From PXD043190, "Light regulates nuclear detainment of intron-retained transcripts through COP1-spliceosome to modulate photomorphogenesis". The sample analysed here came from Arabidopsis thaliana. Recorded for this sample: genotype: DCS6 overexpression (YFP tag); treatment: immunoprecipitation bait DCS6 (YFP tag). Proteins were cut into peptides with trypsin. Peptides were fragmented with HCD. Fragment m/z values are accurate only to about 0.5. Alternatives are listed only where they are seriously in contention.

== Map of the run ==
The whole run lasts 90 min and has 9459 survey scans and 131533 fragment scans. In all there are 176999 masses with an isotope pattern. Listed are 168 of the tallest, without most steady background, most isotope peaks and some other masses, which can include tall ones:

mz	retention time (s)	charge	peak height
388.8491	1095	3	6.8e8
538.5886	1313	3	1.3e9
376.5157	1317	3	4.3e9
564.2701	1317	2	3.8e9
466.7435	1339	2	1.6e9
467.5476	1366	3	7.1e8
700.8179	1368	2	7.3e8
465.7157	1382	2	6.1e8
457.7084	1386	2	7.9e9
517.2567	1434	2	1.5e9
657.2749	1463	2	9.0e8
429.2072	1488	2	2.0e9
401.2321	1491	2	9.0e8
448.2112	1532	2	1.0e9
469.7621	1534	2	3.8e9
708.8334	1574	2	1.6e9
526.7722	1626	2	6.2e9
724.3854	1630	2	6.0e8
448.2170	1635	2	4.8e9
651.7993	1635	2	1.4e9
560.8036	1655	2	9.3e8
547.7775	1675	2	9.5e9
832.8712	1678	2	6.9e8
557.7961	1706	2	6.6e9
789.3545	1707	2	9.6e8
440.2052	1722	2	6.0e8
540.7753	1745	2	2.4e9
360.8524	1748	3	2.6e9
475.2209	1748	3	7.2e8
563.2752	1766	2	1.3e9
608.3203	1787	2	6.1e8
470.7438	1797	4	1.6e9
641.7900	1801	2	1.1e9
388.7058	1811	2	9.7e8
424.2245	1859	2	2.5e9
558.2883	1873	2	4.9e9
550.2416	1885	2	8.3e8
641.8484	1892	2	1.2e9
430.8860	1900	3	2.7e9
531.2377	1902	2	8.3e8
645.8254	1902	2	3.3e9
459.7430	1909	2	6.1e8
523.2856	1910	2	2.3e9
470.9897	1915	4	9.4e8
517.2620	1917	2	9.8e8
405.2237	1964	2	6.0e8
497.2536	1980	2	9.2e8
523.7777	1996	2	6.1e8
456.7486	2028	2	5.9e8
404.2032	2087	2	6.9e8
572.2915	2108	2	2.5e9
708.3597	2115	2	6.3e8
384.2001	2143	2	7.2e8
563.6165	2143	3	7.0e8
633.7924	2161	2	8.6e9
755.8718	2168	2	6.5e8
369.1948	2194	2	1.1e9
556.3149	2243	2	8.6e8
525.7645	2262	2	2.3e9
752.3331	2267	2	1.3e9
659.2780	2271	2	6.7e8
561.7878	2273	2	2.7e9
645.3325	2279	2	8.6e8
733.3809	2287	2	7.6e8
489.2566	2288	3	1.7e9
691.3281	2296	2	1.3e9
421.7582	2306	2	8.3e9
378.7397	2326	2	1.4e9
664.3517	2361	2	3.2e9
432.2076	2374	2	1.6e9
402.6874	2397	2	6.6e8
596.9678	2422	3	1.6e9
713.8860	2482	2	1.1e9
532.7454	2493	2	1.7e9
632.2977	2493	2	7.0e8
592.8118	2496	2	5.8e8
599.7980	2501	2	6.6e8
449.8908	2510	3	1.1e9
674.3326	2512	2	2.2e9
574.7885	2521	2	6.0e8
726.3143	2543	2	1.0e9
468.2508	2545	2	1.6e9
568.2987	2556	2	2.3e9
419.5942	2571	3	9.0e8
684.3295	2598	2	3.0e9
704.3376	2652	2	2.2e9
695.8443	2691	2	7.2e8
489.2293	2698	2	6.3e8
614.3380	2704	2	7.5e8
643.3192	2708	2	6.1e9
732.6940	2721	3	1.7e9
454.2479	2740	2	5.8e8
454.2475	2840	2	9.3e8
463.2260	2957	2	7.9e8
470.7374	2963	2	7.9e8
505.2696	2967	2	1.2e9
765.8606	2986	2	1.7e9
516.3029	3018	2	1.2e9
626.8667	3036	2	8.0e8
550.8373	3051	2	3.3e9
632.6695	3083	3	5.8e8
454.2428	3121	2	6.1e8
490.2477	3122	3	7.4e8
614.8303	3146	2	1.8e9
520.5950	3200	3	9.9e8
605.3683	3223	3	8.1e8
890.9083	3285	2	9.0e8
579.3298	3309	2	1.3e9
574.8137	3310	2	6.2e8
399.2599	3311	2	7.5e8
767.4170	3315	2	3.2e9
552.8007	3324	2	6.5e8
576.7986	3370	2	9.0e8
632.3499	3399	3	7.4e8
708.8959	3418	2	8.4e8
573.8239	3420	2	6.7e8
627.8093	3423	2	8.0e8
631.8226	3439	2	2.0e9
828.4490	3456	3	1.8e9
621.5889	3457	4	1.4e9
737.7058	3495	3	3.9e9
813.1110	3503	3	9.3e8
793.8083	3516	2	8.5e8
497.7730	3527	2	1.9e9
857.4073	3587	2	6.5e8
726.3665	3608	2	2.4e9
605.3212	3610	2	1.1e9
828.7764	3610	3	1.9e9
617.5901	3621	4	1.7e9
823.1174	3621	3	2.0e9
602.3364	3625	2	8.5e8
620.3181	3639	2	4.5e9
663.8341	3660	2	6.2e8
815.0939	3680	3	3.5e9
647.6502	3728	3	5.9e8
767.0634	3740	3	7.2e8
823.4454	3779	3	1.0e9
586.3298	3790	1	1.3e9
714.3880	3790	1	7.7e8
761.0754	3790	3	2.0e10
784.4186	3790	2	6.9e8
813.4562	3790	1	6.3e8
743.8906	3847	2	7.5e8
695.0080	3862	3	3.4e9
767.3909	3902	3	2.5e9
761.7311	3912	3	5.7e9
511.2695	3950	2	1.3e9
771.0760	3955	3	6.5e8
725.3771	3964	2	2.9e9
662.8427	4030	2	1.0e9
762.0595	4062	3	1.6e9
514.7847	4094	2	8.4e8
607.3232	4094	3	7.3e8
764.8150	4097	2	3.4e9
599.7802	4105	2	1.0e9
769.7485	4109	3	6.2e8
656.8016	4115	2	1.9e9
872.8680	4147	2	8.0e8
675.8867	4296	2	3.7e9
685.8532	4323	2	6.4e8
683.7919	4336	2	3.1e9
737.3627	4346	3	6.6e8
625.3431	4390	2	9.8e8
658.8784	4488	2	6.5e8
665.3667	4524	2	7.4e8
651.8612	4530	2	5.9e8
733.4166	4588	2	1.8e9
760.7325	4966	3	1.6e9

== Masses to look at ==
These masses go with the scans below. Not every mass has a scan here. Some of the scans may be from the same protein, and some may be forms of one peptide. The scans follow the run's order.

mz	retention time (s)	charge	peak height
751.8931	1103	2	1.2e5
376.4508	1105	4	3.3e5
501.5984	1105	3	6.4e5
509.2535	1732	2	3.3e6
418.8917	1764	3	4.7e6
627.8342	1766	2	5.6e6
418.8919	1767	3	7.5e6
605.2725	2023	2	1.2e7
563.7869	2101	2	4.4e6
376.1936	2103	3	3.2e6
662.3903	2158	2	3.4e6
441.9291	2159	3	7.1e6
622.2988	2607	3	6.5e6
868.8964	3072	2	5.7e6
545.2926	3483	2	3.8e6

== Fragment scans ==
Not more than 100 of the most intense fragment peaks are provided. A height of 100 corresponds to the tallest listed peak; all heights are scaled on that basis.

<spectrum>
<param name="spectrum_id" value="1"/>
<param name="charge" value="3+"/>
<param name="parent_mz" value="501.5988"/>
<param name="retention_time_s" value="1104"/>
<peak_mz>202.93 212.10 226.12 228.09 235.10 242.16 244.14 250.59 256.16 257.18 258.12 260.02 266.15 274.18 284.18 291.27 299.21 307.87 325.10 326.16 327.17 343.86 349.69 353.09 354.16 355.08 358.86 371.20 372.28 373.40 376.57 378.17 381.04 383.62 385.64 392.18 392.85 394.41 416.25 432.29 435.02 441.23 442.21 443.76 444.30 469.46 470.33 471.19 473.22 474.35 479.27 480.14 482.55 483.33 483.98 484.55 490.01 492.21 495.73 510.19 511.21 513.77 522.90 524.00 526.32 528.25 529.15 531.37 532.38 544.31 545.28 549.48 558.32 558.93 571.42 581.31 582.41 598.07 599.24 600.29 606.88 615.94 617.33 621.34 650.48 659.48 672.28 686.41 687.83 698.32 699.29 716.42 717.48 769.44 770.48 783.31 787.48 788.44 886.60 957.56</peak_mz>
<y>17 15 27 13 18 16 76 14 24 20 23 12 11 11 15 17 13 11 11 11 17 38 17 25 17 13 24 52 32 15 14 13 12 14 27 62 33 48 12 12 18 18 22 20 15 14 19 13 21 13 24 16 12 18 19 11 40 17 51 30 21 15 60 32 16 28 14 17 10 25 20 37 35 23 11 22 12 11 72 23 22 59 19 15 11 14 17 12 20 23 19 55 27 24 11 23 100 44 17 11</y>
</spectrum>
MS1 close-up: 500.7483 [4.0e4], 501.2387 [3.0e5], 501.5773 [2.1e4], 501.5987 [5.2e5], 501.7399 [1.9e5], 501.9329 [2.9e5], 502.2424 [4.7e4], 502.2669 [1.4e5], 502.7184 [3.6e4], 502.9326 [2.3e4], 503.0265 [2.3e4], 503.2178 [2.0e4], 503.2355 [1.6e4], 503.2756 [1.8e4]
Best candidate: QGSDASAVATDKKPK [very strong, 99%]
Protein: NAD(P)H-quinone oxidoreductase subunit S, chloroplastic (ndhS, Q9T0A4)
Fragment assignments: 226.12 = y2-H2O, 244.14 = y2, 256.16 = b3-NH3, 358.86 = b8^2+ or y6^2+, 372.28 = y3, 394.41 = y7^2+ or b9^2+, 441.23 = b5-H2O, 442.21 = b5-NH3, 443.76 = y8^2+, 479.27 = y9^2+, 483.33 = y4-NH3, 495.73 = prec-H2O^3+, 522.90 = y10^2+, 528.25 = b6-H2O, 558.32 = y11^2+, 615.94 = y12^2+, 617.33 = b7, 659.48 = y13^2+, 716.42 = y6, 717.48 = y6 isotope, 787.48 = y7, 788.44 = y7 isotope, 886.60 = y8, 957.56 = y9

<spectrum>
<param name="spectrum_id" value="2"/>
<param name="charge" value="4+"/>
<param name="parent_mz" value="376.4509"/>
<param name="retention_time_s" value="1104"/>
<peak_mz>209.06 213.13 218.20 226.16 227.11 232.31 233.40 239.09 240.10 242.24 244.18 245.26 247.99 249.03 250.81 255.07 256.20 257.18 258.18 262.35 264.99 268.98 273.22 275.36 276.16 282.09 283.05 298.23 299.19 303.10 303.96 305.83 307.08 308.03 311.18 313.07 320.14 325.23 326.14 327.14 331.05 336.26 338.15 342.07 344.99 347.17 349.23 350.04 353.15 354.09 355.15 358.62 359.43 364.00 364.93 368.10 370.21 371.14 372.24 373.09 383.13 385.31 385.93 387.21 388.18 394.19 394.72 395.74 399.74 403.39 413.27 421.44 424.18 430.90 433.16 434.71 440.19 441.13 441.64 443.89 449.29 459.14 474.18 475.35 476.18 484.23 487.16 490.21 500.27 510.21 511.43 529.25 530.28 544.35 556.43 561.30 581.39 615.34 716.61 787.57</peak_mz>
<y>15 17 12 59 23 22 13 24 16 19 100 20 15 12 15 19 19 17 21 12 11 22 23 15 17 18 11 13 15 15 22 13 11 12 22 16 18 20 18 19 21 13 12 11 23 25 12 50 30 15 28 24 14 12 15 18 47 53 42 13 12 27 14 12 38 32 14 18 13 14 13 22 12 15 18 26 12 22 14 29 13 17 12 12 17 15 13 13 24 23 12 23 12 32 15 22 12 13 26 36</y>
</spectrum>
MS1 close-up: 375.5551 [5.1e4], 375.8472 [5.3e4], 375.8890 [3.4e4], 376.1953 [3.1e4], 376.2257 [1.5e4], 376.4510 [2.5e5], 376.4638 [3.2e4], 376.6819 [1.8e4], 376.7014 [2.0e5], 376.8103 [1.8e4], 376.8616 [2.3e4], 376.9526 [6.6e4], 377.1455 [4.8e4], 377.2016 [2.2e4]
The same neutral mass as scan 1, in a different charge state and at about the same time. Shared peaks include that scan's y2, y6, y7 and y8^2+.
Best candidate: QGSDASAVATDKKPK [very strong, 99%]
Protein: NAD(P)H-quinone oxidoreductase subunit S, chloroplastic (ndhS, Q9T0A4)
Fragment assignments: 226.16 = y2-H2O, 244.18 = y2, 273.22 = b3, 350.04 = b8-H2O^2+, 370.21 = b4-H2O, 388.18 = b4, 394.19 = b9^2+ or y7^2+, 443.89 = y8^2+, 615.34 = y5, 716.61 = y6, 787.57 = y7

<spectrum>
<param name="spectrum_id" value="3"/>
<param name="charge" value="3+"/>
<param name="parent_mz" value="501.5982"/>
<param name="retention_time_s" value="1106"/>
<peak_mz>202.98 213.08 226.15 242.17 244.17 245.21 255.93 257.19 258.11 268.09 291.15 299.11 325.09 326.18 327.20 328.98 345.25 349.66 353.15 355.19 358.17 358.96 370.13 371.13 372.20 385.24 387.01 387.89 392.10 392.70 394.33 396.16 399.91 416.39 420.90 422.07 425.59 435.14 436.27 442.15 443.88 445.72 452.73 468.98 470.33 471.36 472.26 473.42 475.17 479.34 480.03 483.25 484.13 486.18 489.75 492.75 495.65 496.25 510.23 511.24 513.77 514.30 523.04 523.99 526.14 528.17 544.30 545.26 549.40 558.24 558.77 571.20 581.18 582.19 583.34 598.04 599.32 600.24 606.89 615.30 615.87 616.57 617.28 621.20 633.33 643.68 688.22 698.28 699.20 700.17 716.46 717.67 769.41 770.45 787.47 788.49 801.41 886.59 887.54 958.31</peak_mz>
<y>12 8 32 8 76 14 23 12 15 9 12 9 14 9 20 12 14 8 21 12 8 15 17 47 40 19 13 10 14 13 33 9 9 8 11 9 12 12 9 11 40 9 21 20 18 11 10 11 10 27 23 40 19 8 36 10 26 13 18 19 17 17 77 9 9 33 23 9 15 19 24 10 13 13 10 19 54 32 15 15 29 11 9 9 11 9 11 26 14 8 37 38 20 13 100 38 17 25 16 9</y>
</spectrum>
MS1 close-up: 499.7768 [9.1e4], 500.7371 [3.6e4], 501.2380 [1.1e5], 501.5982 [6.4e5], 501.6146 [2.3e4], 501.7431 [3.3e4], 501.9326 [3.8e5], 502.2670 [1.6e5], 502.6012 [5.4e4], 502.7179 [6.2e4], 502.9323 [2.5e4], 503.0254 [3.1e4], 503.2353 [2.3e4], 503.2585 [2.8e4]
Same neutral mass as scan 2, at another charge and at about the same time. Shared peaks include scan 2's y2, y5, y6 and y8^2+.
Best candidate: QGSDASAVATDKKPK [very strong, 99%]
Protein: NAD(P)H-quinone oxidoreductase subunit S, chloroplastic (ndhS, Q9T0A4)
Fragment assignments: 226.15 = y2-H2O, 244.17 = y2, 358.96 = b8^2+ or y6^2+, 394.33 = y7^2+ or b9^2+, 443.88 = y8^2+, 479.34 = y9^2+, 523.04 = y10^2+, 528.17 = b6-H2O, 615.30 = y5, 615.87 = y12^2+, 617.28 = b7, 716.46 = y6, 787.47 = y7 or b9, 886.59 = y8, 887.54 = y8 isotope

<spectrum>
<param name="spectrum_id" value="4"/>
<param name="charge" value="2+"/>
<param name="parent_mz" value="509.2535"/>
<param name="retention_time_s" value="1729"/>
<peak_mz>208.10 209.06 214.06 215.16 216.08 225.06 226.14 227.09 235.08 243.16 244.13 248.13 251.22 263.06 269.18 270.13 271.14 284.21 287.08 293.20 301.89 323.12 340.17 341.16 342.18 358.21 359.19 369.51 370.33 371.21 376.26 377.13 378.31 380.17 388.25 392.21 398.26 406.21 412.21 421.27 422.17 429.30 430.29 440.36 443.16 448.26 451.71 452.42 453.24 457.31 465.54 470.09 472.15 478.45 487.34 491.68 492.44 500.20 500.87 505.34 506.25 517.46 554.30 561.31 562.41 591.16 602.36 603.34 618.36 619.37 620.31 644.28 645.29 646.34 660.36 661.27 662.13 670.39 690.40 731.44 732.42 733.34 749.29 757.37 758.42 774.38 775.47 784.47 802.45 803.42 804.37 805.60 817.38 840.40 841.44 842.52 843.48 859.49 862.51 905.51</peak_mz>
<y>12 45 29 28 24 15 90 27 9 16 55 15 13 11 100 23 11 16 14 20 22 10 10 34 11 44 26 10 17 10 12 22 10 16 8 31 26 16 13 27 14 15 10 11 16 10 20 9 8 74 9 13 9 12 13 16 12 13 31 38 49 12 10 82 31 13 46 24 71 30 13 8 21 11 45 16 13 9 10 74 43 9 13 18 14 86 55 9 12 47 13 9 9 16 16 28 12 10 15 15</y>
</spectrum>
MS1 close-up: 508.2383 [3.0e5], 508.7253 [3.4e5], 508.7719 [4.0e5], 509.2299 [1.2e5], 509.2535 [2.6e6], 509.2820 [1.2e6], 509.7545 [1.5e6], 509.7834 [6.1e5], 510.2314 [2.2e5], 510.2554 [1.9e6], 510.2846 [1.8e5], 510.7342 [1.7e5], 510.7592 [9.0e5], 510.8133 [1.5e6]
Best candidate: DKNVYEIH [very strong, 99%]
Protein: Eukaryotic translation initiation factor 3 subunit L (Q8H152)
Fragment assignments: 226.14 = b2-H2O, 244.13 = b2, 269.18 = y2, 340.17 = b3-H2O, 341.16 = b3-NH3, 358.21 = b3, 380.17 = y3-H2O, 398.26 = y3, 457.31 = b4, 500.20 = prec-H2O^2+, 561.31 = y4, 562.41 = y4 isotope, 602.36 = b5-H2O, 660.36 = y5, 661.27 = y5 isotope, 749.29 = b6, 757.37 = y6-NH3, 774.38 = y6, 775.47 = y6 isotope, 862.51 = b7

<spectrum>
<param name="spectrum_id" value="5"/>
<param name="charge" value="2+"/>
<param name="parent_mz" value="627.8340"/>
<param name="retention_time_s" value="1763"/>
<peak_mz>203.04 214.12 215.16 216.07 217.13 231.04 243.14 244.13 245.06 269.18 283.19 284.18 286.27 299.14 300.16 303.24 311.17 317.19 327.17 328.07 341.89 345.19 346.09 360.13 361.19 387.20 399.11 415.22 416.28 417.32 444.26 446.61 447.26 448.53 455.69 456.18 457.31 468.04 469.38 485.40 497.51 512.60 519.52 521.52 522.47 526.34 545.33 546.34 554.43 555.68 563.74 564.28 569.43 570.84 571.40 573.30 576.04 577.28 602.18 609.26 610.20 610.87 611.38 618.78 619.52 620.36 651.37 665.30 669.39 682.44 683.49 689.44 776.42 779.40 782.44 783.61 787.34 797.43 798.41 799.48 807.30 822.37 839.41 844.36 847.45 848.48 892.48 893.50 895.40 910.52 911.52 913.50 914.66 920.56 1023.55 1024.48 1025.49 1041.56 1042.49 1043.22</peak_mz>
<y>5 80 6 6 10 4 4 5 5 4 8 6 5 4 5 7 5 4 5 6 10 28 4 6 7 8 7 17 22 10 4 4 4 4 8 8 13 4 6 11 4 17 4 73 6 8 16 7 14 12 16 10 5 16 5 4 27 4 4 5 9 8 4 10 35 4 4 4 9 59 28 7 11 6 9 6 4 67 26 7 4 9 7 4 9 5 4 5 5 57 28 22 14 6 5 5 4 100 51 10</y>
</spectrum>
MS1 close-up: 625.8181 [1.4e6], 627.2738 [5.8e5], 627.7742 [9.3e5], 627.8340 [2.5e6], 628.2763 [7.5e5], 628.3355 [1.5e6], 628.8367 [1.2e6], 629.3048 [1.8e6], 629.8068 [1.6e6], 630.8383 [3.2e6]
Best candidate: NVMIDHELRK [very strong, 99%]
Protein: Casein kinase II subunit alpha-2 (CKA2, Q08466) (or a close relative)
Fragment assignments: 214.12 = b2, 303.24 = y2, 317.19 = a3, 327.17 = b3-H2O, 328.07 = b3-NH3, 341.89 = y5^2+, 345.19 = b3, 416.28 = y3, 455.69 = y7^2+, 521.52 = y8^2+, 545.33 = y4, 546.34 = y4 isotope, 570.84 = y9^2+, 573.30 = b5, 618.78 = prec-H2O^2+, 682.44 = y5, 683.49 = y5 isotope, 779.40 = y6-H2O, 797.43 = y6, 798.41 = y6 isotope, 822.37 = b7-NH3, 839.41 = b7, 892.48 = y7-H2O, 893.50 = y7-NH3, 910.52 = y7, 911.52 = y7 isotope, 1023.55 = y8-H2O, 1041.56 = y8, 1042.49 = y8 isotope

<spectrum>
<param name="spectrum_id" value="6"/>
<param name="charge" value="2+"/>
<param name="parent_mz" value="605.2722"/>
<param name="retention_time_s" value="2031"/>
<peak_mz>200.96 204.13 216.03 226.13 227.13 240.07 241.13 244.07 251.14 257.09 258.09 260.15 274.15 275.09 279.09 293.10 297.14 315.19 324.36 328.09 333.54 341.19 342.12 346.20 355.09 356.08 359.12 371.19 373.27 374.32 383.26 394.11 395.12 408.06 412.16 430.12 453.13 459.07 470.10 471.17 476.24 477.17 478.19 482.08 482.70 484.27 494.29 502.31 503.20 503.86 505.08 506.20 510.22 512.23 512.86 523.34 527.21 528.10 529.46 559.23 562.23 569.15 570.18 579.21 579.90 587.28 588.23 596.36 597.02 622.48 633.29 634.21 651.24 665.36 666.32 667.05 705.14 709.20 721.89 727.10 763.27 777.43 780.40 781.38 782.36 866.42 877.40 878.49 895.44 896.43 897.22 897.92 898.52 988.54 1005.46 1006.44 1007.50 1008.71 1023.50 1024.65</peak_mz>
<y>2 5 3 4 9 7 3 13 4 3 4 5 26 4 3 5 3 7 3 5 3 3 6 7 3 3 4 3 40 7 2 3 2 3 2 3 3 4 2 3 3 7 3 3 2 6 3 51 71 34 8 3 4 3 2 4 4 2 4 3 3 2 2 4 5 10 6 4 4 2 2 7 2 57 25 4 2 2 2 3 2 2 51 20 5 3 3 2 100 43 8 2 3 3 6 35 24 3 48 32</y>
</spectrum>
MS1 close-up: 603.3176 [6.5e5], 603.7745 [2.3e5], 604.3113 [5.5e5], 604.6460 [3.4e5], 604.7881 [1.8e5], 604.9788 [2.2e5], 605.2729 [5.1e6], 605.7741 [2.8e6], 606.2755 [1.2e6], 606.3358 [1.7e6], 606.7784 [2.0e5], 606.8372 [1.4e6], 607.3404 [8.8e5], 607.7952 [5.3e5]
Best candidate: GEQDDYEVVR [very strong, 99%]
Protein: Casein kinase II subunit alpha-2 (CKA2, Q08466) (or a close relative)
Fragment assignments: 274.15 = y2, 297.14 = b3-H2O, 315.19 = b3, 373.27 = y3, 374.32 = y3 isotope, 412.16 = b4-H2O, 430.12 = b4, 484.27 = y4-H2O, 502.31 = y4, 527.21 = b5-H2O, 665.36 = y5, 666.32 = y5 isotope, 780.40 = y6, 781.38 = y6 isotope, 877.40 = y7-H2O, 895.44 = y7, 896.43 = y7 isotope, 1005.46 = y8-H2O, 1006.44 = y8-NH3, 1007.50 = y8-NH3 isotope, 1023.50 = y8, 1024.65 = y8 isotope

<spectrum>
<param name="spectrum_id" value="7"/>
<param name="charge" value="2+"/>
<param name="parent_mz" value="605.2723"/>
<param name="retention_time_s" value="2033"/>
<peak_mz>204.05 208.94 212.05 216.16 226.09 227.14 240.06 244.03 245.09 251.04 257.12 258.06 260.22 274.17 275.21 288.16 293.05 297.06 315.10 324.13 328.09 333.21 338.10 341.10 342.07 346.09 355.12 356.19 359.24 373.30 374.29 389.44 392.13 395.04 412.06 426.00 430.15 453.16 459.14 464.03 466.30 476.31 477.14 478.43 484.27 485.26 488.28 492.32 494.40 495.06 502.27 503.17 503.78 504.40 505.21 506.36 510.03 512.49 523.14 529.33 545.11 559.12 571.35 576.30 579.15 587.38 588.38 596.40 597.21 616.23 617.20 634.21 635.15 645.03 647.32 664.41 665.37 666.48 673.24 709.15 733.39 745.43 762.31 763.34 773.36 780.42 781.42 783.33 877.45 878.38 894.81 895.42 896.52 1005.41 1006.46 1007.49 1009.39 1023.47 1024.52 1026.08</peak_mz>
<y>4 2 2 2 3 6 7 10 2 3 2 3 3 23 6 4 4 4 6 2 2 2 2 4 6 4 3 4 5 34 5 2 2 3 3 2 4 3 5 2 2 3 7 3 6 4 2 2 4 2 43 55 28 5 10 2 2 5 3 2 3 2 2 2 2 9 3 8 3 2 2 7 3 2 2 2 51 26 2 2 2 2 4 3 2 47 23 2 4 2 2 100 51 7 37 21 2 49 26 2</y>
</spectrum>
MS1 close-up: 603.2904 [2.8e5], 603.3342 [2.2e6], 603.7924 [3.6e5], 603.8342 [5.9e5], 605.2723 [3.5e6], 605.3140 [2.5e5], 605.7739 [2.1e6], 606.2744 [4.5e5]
Same precursor as scan 6 and at about the same time. Shared peaks include that scan's b4, y2, y3, y4, y5, y6, y7 and y8.
Best candidate: GEQDDYEVVR [very strong, 99%]
Protein: Casein kinase II subunit alpha-2 (CKA2, Q08466) (or a close relative)
Fragment assignments: 274.17 = y2, 297.06 = b3-H2O, 315.10 = b3, 356.19 = y3-NH3, 373.30 = y3, 374.29 = y3 isotope, 412.06 = b4-H2O, 430.15 = b4, 484.27 = y4-H2O, 502.27 = y4, 545.11 = b5, 596.40 = prec-H2O^2+, 665.37 = y5, 666.48 = y5 isotope, 762.31 = y6-H2O, 780.42 = y6, 781.42 = y6 isotope, 877.45 = y7-H2O, 895.42 = y7, 896.52 = y7 isotope, 1005.41 = y8-H2O, 1006.46 = y8-NH3, 1007.49 = y8-NH3 isotope, 1023.47 = y8, 1024.52 = y8 isotope

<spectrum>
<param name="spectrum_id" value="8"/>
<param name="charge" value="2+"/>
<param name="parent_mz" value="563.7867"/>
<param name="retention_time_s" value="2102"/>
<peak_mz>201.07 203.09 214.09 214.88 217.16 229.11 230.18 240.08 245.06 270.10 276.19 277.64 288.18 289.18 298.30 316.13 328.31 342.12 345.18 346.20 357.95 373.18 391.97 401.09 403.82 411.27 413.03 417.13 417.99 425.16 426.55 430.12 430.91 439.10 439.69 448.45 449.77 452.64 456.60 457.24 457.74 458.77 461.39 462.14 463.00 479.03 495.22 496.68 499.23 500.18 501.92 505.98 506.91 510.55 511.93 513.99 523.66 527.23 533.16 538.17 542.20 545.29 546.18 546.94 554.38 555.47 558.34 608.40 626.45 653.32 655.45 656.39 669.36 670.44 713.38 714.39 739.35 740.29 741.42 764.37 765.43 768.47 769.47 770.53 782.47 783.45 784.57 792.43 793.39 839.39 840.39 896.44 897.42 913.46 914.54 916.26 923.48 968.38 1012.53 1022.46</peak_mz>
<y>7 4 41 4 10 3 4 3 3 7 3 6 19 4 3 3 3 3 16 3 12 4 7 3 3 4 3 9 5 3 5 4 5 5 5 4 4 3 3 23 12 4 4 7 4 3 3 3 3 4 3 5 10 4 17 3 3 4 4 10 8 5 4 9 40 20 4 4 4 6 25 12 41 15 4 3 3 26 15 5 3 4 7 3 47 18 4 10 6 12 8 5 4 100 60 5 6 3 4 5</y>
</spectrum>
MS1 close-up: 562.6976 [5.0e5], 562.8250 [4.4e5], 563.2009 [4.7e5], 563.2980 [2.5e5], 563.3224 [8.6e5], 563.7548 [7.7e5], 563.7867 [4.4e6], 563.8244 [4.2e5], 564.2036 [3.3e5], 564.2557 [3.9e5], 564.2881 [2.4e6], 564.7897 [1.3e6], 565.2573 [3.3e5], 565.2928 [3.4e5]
Compared with scan 5, this peptide measures about 128.09 Da lighter. Shared peaks include scan 5's b2, b3 and b7. Moved by the same mass: scan 5's y3 to 288.18 (y2 here), y4 to 417.13 (y3 here), y5 to 554.38 (y4 here), y6 to 669.36 (y5 here), y7 to 782.47 (y6 here).
Best candidate: NVMIDHELR [very strong, 99%]
Protein: Casein kinase II subunit alpha-2 (CKA2, Q08466) (or a close relative)
Fragment assignments: 214.09 = b2, 288.18 = y2, 345.18 = b3, 417.13 = y3, 457.24 = y7^2+, 506.91 = y8^2+, 554.38 = y4, 669.36 = y5, 670.44 = y5 isotope, 782.47 = y6, 783.45 = y6 isotope, 839.39 = b7, 840.39 = b7 isotope, 896.44 = y7-NH3, 913.46 = y7, 914.54 = y7 isotope, 1012.53 = y8

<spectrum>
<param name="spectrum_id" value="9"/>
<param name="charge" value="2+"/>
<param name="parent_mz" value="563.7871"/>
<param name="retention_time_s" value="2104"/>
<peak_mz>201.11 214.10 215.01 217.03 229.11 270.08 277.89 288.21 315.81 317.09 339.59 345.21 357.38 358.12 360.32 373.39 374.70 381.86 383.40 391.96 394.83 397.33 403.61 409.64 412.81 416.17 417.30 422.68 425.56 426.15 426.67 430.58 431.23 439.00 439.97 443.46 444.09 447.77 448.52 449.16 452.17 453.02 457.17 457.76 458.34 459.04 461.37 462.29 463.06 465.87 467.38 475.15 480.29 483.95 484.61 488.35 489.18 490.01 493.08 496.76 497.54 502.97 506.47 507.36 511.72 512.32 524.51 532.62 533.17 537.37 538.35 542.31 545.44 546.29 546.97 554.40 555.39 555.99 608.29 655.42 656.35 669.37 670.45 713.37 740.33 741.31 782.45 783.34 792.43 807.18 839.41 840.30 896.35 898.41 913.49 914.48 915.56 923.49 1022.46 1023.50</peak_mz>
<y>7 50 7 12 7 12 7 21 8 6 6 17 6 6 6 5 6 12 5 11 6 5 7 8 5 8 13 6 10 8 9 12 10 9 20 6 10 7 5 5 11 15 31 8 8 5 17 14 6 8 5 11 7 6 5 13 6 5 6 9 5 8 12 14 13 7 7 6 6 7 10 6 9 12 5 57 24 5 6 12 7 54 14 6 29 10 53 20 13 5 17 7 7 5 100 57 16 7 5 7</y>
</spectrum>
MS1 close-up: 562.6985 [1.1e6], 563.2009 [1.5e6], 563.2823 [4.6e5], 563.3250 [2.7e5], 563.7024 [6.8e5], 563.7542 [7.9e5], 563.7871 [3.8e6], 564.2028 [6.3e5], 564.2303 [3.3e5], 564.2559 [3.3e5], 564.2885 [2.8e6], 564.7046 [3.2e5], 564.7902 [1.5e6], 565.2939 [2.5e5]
The same precursor as scan 8 and at about the same time. Shared peaks include scan 8's b7, y2, y3, y4, y5, y6, y7 and y7^2+.
Best candidate: NVMIDHELR [very strong, 99%]
Protein: Casein kinase II subunit alpha-2 (CKA2, Q08466) (or a close relative)
Fragment assignments: 214.10 = b2, 288.21 = y2, 345.21 = b3, 391.96 = y6^2+, 417.30 = y3, 457.17 = y7^2+, 537.37 = y4-NH3, 554.40 = y4, 555.39 = y4 isotope, 669.37 = y5, 670.45 = y5 isotope, 782.45 = y6, 783.34 = y6 isotope, 839.41 = b7, 840.30 = b7 isotope, 913.49 = y7, 914.48 = y7 isotope

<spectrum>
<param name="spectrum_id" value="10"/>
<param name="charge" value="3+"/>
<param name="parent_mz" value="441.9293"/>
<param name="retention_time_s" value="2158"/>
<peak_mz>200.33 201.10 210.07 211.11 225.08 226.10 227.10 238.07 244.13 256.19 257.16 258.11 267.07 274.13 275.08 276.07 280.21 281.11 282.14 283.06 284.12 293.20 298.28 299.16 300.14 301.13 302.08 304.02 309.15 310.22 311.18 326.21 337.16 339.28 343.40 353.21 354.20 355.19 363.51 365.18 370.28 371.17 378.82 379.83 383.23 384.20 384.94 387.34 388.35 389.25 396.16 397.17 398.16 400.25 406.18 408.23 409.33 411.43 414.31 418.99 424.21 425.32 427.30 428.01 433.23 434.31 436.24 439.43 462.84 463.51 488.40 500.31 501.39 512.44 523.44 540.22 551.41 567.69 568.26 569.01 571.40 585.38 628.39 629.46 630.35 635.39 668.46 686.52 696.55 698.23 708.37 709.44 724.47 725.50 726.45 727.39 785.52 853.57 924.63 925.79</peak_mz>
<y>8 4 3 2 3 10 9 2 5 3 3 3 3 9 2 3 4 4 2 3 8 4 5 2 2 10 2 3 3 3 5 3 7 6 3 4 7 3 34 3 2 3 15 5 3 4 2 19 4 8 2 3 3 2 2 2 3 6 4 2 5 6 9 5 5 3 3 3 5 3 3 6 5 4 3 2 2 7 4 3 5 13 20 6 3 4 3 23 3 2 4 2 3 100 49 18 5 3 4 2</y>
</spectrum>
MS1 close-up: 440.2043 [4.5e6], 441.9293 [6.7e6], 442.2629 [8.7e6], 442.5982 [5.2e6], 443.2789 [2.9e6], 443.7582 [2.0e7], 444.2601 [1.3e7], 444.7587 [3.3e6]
Best candidate: GDQVAKPGAIIVR [very strong, 99%]
Protein: Large ribosomal subunit protein bL27c (RPL27, Q9FLN4)
Fragment assignments: 274.13 = y2, 301.13 = b3, 363.51 = y7^2+, 387.34 = y3, 388.35 = y3 isotope, 400.25 = b4, 427.30 = y8^2+, 500.31 = y4, 571.40 = y5, 628.39 = y6, 629.46 = y6 isotope, 725.50 = y7, 726.45 = y7 isotope, 853.57 = y8, 924.63 = y9, 925.79 = y9 isotope

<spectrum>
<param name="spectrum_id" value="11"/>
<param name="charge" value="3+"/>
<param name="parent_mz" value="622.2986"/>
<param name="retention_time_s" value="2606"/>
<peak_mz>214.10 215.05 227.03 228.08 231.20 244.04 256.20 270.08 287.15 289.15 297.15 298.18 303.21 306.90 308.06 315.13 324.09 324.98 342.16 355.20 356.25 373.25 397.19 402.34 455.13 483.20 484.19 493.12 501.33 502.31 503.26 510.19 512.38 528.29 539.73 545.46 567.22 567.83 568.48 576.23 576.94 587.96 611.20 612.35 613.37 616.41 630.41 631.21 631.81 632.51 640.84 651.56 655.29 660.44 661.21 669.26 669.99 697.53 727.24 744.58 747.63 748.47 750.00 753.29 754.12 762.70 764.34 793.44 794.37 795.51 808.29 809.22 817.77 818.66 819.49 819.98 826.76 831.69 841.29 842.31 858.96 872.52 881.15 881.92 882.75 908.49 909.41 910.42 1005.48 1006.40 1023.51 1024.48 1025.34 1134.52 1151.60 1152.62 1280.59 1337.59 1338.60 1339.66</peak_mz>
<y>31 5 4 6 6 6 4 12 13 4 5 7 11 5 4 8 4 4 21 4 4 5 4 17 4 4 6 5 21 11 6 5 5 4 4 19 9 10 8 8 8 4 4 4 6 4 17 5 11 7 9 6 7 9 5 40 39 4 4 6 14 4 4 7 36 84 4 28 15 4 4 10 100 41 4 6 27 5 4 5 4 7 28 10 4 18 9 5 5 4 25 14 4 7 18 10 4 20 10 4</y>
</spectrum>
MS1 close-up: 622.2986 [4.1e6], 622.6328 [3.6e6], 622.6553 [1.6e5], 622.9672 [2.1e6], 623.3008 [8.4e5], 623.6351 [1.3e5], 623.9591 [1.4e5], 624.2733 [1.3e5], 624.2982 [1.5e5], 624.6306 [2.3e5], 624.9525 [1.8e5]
Best candidate: NVQWGEQDDYEVVRK [very strong, 99%]
Protein: Casein kinase II subunit alpha-2 (CKA2, Q08466)
Fragment assignments: 214.10 = b2, 303.21 = y2, 342.16 = b3, 397.19 = y6^2+, 402.34 = y3, 501.33 = y4, 510.19 = b4-H2O, 512.38 = y8^2+, 528.29 = b4, 567.22 = b5-H2O, 576.23 = y9^2+, 612.35 = y5-H2O, 613.37 = y5-NH3, 630.41 = y5, 631.81 = y10-H2O^2+, 640.84 = y10^2+, 660.44 = y11-H2O^2+, 669.26 = y11^2+, 762.70 = y12^2+, 793.44 = y6, 794.37 = y6 isotope, 826.76 = y13^2+, 842.31 = b7, 908.49 = y7, 909.41 = y7 isotope, 1005.48 = y8-H2O, 1023.51 = y8, 1024.48 = y8 isotope, 1151.60 = y9, 1152.62 = y9 isotope, 1280.59 = y10, 1337.59 = y11, 1338.60 = y11 isotope

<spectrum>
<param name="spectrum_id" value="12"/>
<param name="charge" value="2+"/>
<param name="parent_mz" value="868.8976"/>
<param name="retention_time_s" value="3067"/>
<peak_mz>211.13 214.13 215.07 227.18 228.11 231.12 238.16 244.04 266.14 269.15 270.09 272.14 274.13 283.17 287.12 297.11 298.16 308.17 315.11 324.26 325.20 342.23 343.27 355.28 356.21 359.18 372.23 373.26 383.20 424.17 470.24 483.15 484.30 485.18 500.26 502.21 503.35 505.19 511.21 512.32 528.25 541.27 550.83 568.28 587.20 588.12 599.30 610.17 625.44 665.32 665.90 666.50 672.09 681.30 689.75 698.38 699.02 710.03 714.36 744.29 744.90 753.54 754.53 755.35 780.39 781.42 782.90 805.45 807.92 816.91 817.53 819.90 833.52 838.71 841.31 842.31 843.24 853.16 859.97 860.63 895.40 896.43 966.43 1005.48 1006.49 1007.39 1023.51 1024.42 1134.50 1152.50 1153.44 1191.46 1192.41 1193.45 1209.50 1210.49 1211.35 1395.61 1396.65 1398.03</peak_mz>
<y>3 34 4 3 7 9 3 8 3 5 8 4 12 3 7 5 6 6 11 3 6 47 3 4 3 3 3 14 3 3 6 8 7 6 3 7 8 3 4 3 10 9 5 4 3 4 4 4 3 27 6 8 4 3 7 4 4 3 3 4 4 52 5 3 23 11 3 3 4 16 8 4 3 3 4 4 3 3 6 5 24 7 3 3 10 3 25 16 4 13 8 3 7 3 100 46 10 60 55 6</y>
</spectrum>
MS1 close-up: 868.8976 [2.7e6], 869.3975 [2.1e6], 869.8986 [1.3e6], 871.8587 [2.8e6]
Compared with scan 11, this peptide measures about 128.09 Da lighter. The peaks in common include scan 11's b2, b3 and b4. Moved by the same mass: scan 11's b7 to 714.36 (b6 here), y3 to 274.13 (y2 here), y4 to 373.26 (y3 here), y5 to 502.21 (y4 here), y6 to 665.32 (y5 here).
Best candidate: NVQWGEQDDYEVVR [very strong, 99%]
Protein: Casein kinase II subunit alpha-2 (CKA2, Q08466)
Fragment assignments: 214.13 = b2, 274.13 = y2, 325.20 = b3-NH3, 342.23 = b3, 355.28 = y3-H2O, 373.26 = y3, 500.26 = a4, 502.21 = y4, 511.21 = b4-NH3, 528.25 = b4, 568.28 = b5-NH3, 665.32 = y5, 714.36 = b6, 753.54 = y12-H2O^2+, 780.39 = y6, 781.42 = y6 isotope, 895.40 = y7, 896.43 = y7 isotope, 1005.48 = y8-H2O, 1006.49 = y8-NH3, 1007.39 = y8-NH3 isotope, 1023.51 = y8, 1024.42 = y8 isotope, 1134.50 = y9-H2O, 1152.50 = y9, 1153.44 = y9 isotope, 1191.46 = y10-H2O, 1209.50 = y10, 1210.49 = y10 isotope, 1395.61 = y11, 1396.65 = y11 isotope

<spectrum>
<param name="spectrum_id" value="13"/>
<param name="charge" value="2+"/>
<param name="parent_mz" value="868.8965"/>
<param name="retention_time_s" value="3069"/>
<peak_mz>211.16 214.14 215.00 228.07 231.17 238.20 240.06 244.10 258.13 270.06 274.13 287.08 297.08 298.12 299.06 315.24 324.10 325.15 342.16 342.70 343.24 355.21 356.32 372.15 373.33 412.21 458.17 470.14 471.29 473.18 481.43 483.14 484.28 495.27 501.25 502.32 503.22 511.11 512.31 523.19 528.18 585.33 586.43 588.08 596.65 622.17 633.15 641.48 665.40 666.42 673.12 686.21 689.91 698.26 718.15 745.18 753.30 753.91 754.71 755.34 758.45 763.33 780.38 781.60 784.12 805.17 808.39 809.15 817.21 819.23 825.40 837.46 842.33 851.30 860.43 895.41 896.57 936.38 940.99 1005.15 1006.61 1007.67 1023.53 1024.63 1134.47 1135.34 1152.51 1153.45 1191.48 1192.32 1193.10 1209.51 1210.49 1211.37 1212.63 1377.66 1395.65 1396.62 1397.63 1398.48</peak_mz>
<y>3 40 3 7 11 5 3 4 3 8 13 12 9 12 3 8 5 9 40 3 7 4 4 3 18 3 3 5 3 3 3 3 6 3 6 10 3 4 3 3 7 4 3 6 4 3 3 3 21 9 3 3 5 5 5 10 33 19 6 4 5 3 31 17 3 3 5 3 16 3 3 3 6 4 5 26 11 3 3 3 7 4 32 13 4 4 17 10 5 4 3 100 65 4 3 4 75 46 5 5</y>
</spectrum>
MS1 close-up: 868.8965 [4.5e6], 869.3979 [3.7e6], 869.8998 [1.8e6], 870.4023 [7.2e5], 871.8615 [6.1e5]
Same precursor as scan 12 and at about the same time. The peaks in common include that scan's y4, y5, y6, y7, y8, y9, y10 and y11.
Best candidate: NVQWGEQDDYEVVR [very strong, 99%]
Protein: Casein kinase II subunit alpha-2 (CKA2, Q08466)
Fragment assignments: 214.14 = b2, 274.13 = y2, 324.10 = b3-H2O, 325.15 = b3-NH3, 342.16 = b3, 355.21 = y3-H2O, 356.32 = y3-NH3, 373.33 = y3, 484.28 = y4-H2O, 502.32 = y4, 503.22 = y4 isotope, 528.18 = b4, 585.33 = b5, 665.40 = y5, 666.42 = y5 isotope, 753.30 = y12-H2O^2+, 763.33 = y6-NH3, 780.38 = y6, 825.40 = b7-NH3, 842.33 = b7, 895.41 = y7, 896.57 = y7 isotope, 1023.53 = y8, 1024.63 = y8 isotope, 1134.47 = y9-H2O, 1152.51 = y9, 1153.45 = y9 isotope, 1191.48 = y10-H2O, 1192.32 = y10-H2O isotope, 1209.51 = y10, 1210.49 = y10 isotope, 1377.66 = y11-H2O, 1395.65 = y11, 1396.62 = y11 isotope

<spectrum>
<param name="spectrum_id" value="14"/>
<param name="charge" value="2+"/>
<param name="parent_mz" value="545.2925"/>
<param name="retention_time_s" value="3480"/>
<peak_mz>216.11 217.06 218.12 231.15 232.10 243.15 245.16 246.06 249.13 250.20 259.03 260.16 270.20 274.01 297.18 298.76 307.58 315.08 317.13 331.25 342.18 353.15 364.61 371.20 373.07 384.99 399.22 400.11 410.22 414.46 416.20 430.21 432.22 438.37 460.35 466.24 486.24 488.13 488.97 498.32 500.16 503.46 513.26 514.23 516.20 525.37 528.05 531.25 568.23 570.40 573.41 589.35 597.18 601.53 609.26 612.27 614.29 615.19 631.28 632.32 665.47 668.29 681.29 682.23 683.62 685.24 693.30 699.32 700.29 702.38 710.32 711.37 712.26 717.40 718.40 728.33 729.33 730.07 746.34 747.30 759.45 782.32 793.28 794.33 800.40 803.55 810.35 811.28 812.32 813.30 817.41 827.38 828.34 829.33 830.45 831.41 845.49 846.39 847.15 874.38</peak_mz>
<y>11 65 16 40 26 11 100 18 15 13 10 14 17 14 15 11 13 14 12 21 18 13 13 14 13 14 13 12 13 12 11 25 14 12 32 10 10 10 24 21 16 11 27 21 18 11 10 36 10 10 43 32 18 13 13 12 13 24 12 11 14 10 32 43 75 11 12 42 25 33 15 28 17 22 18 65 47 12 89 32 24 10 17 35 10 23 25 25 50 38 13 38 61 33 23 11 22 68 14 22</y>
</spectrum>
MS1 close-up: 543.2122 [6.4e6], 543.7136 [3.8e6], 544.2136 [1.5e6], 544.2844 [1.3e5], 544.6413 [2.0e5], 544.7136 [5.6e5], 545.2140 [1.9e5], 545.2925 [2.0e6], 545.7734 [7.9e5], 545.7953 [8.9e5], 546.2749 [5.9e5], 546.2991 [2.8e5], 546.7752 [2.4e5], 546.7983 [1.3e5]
Best candidate: none found

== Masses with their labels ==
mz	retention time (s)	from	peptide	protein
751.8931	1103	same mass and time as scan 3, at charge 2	QGSDASAVATDKKPK	ndhS
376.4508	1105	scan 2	QGSDASAVATDKKPK	ndhS
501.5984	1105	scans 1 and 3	QGSDASAVATDKKPK	ndhS
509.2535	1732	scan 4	DKNVYEIH	Eukaryotic translation initiation factor 3 subunit L (Q8H152)
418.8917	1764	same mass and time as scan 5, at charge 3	NVMIDHELRK	CKA2 (or a close relative)
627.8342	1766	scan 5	NVMIDHELRK	CKA2 (or a close relative)
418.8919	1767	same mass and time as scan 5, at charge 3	NVMIDHELRK	CKA2 (or a close relative)
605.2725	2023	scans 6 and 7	GEQDDYEVVR	CKA2 (or a close relative)
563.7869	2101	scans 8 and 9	NVMIDHELR	CKA2 (or a close relative)
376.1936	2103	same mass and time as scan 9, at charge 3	NVMIDHELR	CKA2 (or a close relative)
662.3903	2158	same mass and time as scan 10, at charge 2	GDQVAKPGAIIVR	RPL27
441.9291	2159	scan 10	GDQVAKPGAIIVR	RPL27
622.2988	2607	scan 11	NVQWGEQDDYEVVRK	CKA2
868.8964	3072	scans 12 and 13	NVQWGEQDDYEVVR	CKA2
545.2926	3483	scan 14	unassigned	-

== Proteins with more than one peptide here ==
- Scans 5, 6, 7, 8, 9, 11, 12 and 13: 5 peptides of Casein kinase II subunit alpha-2 (CKA2, Q08466). These scans cover residues 95-109 and 226-235 of its 403 residues. 3 of the peptides could also come from a close relative.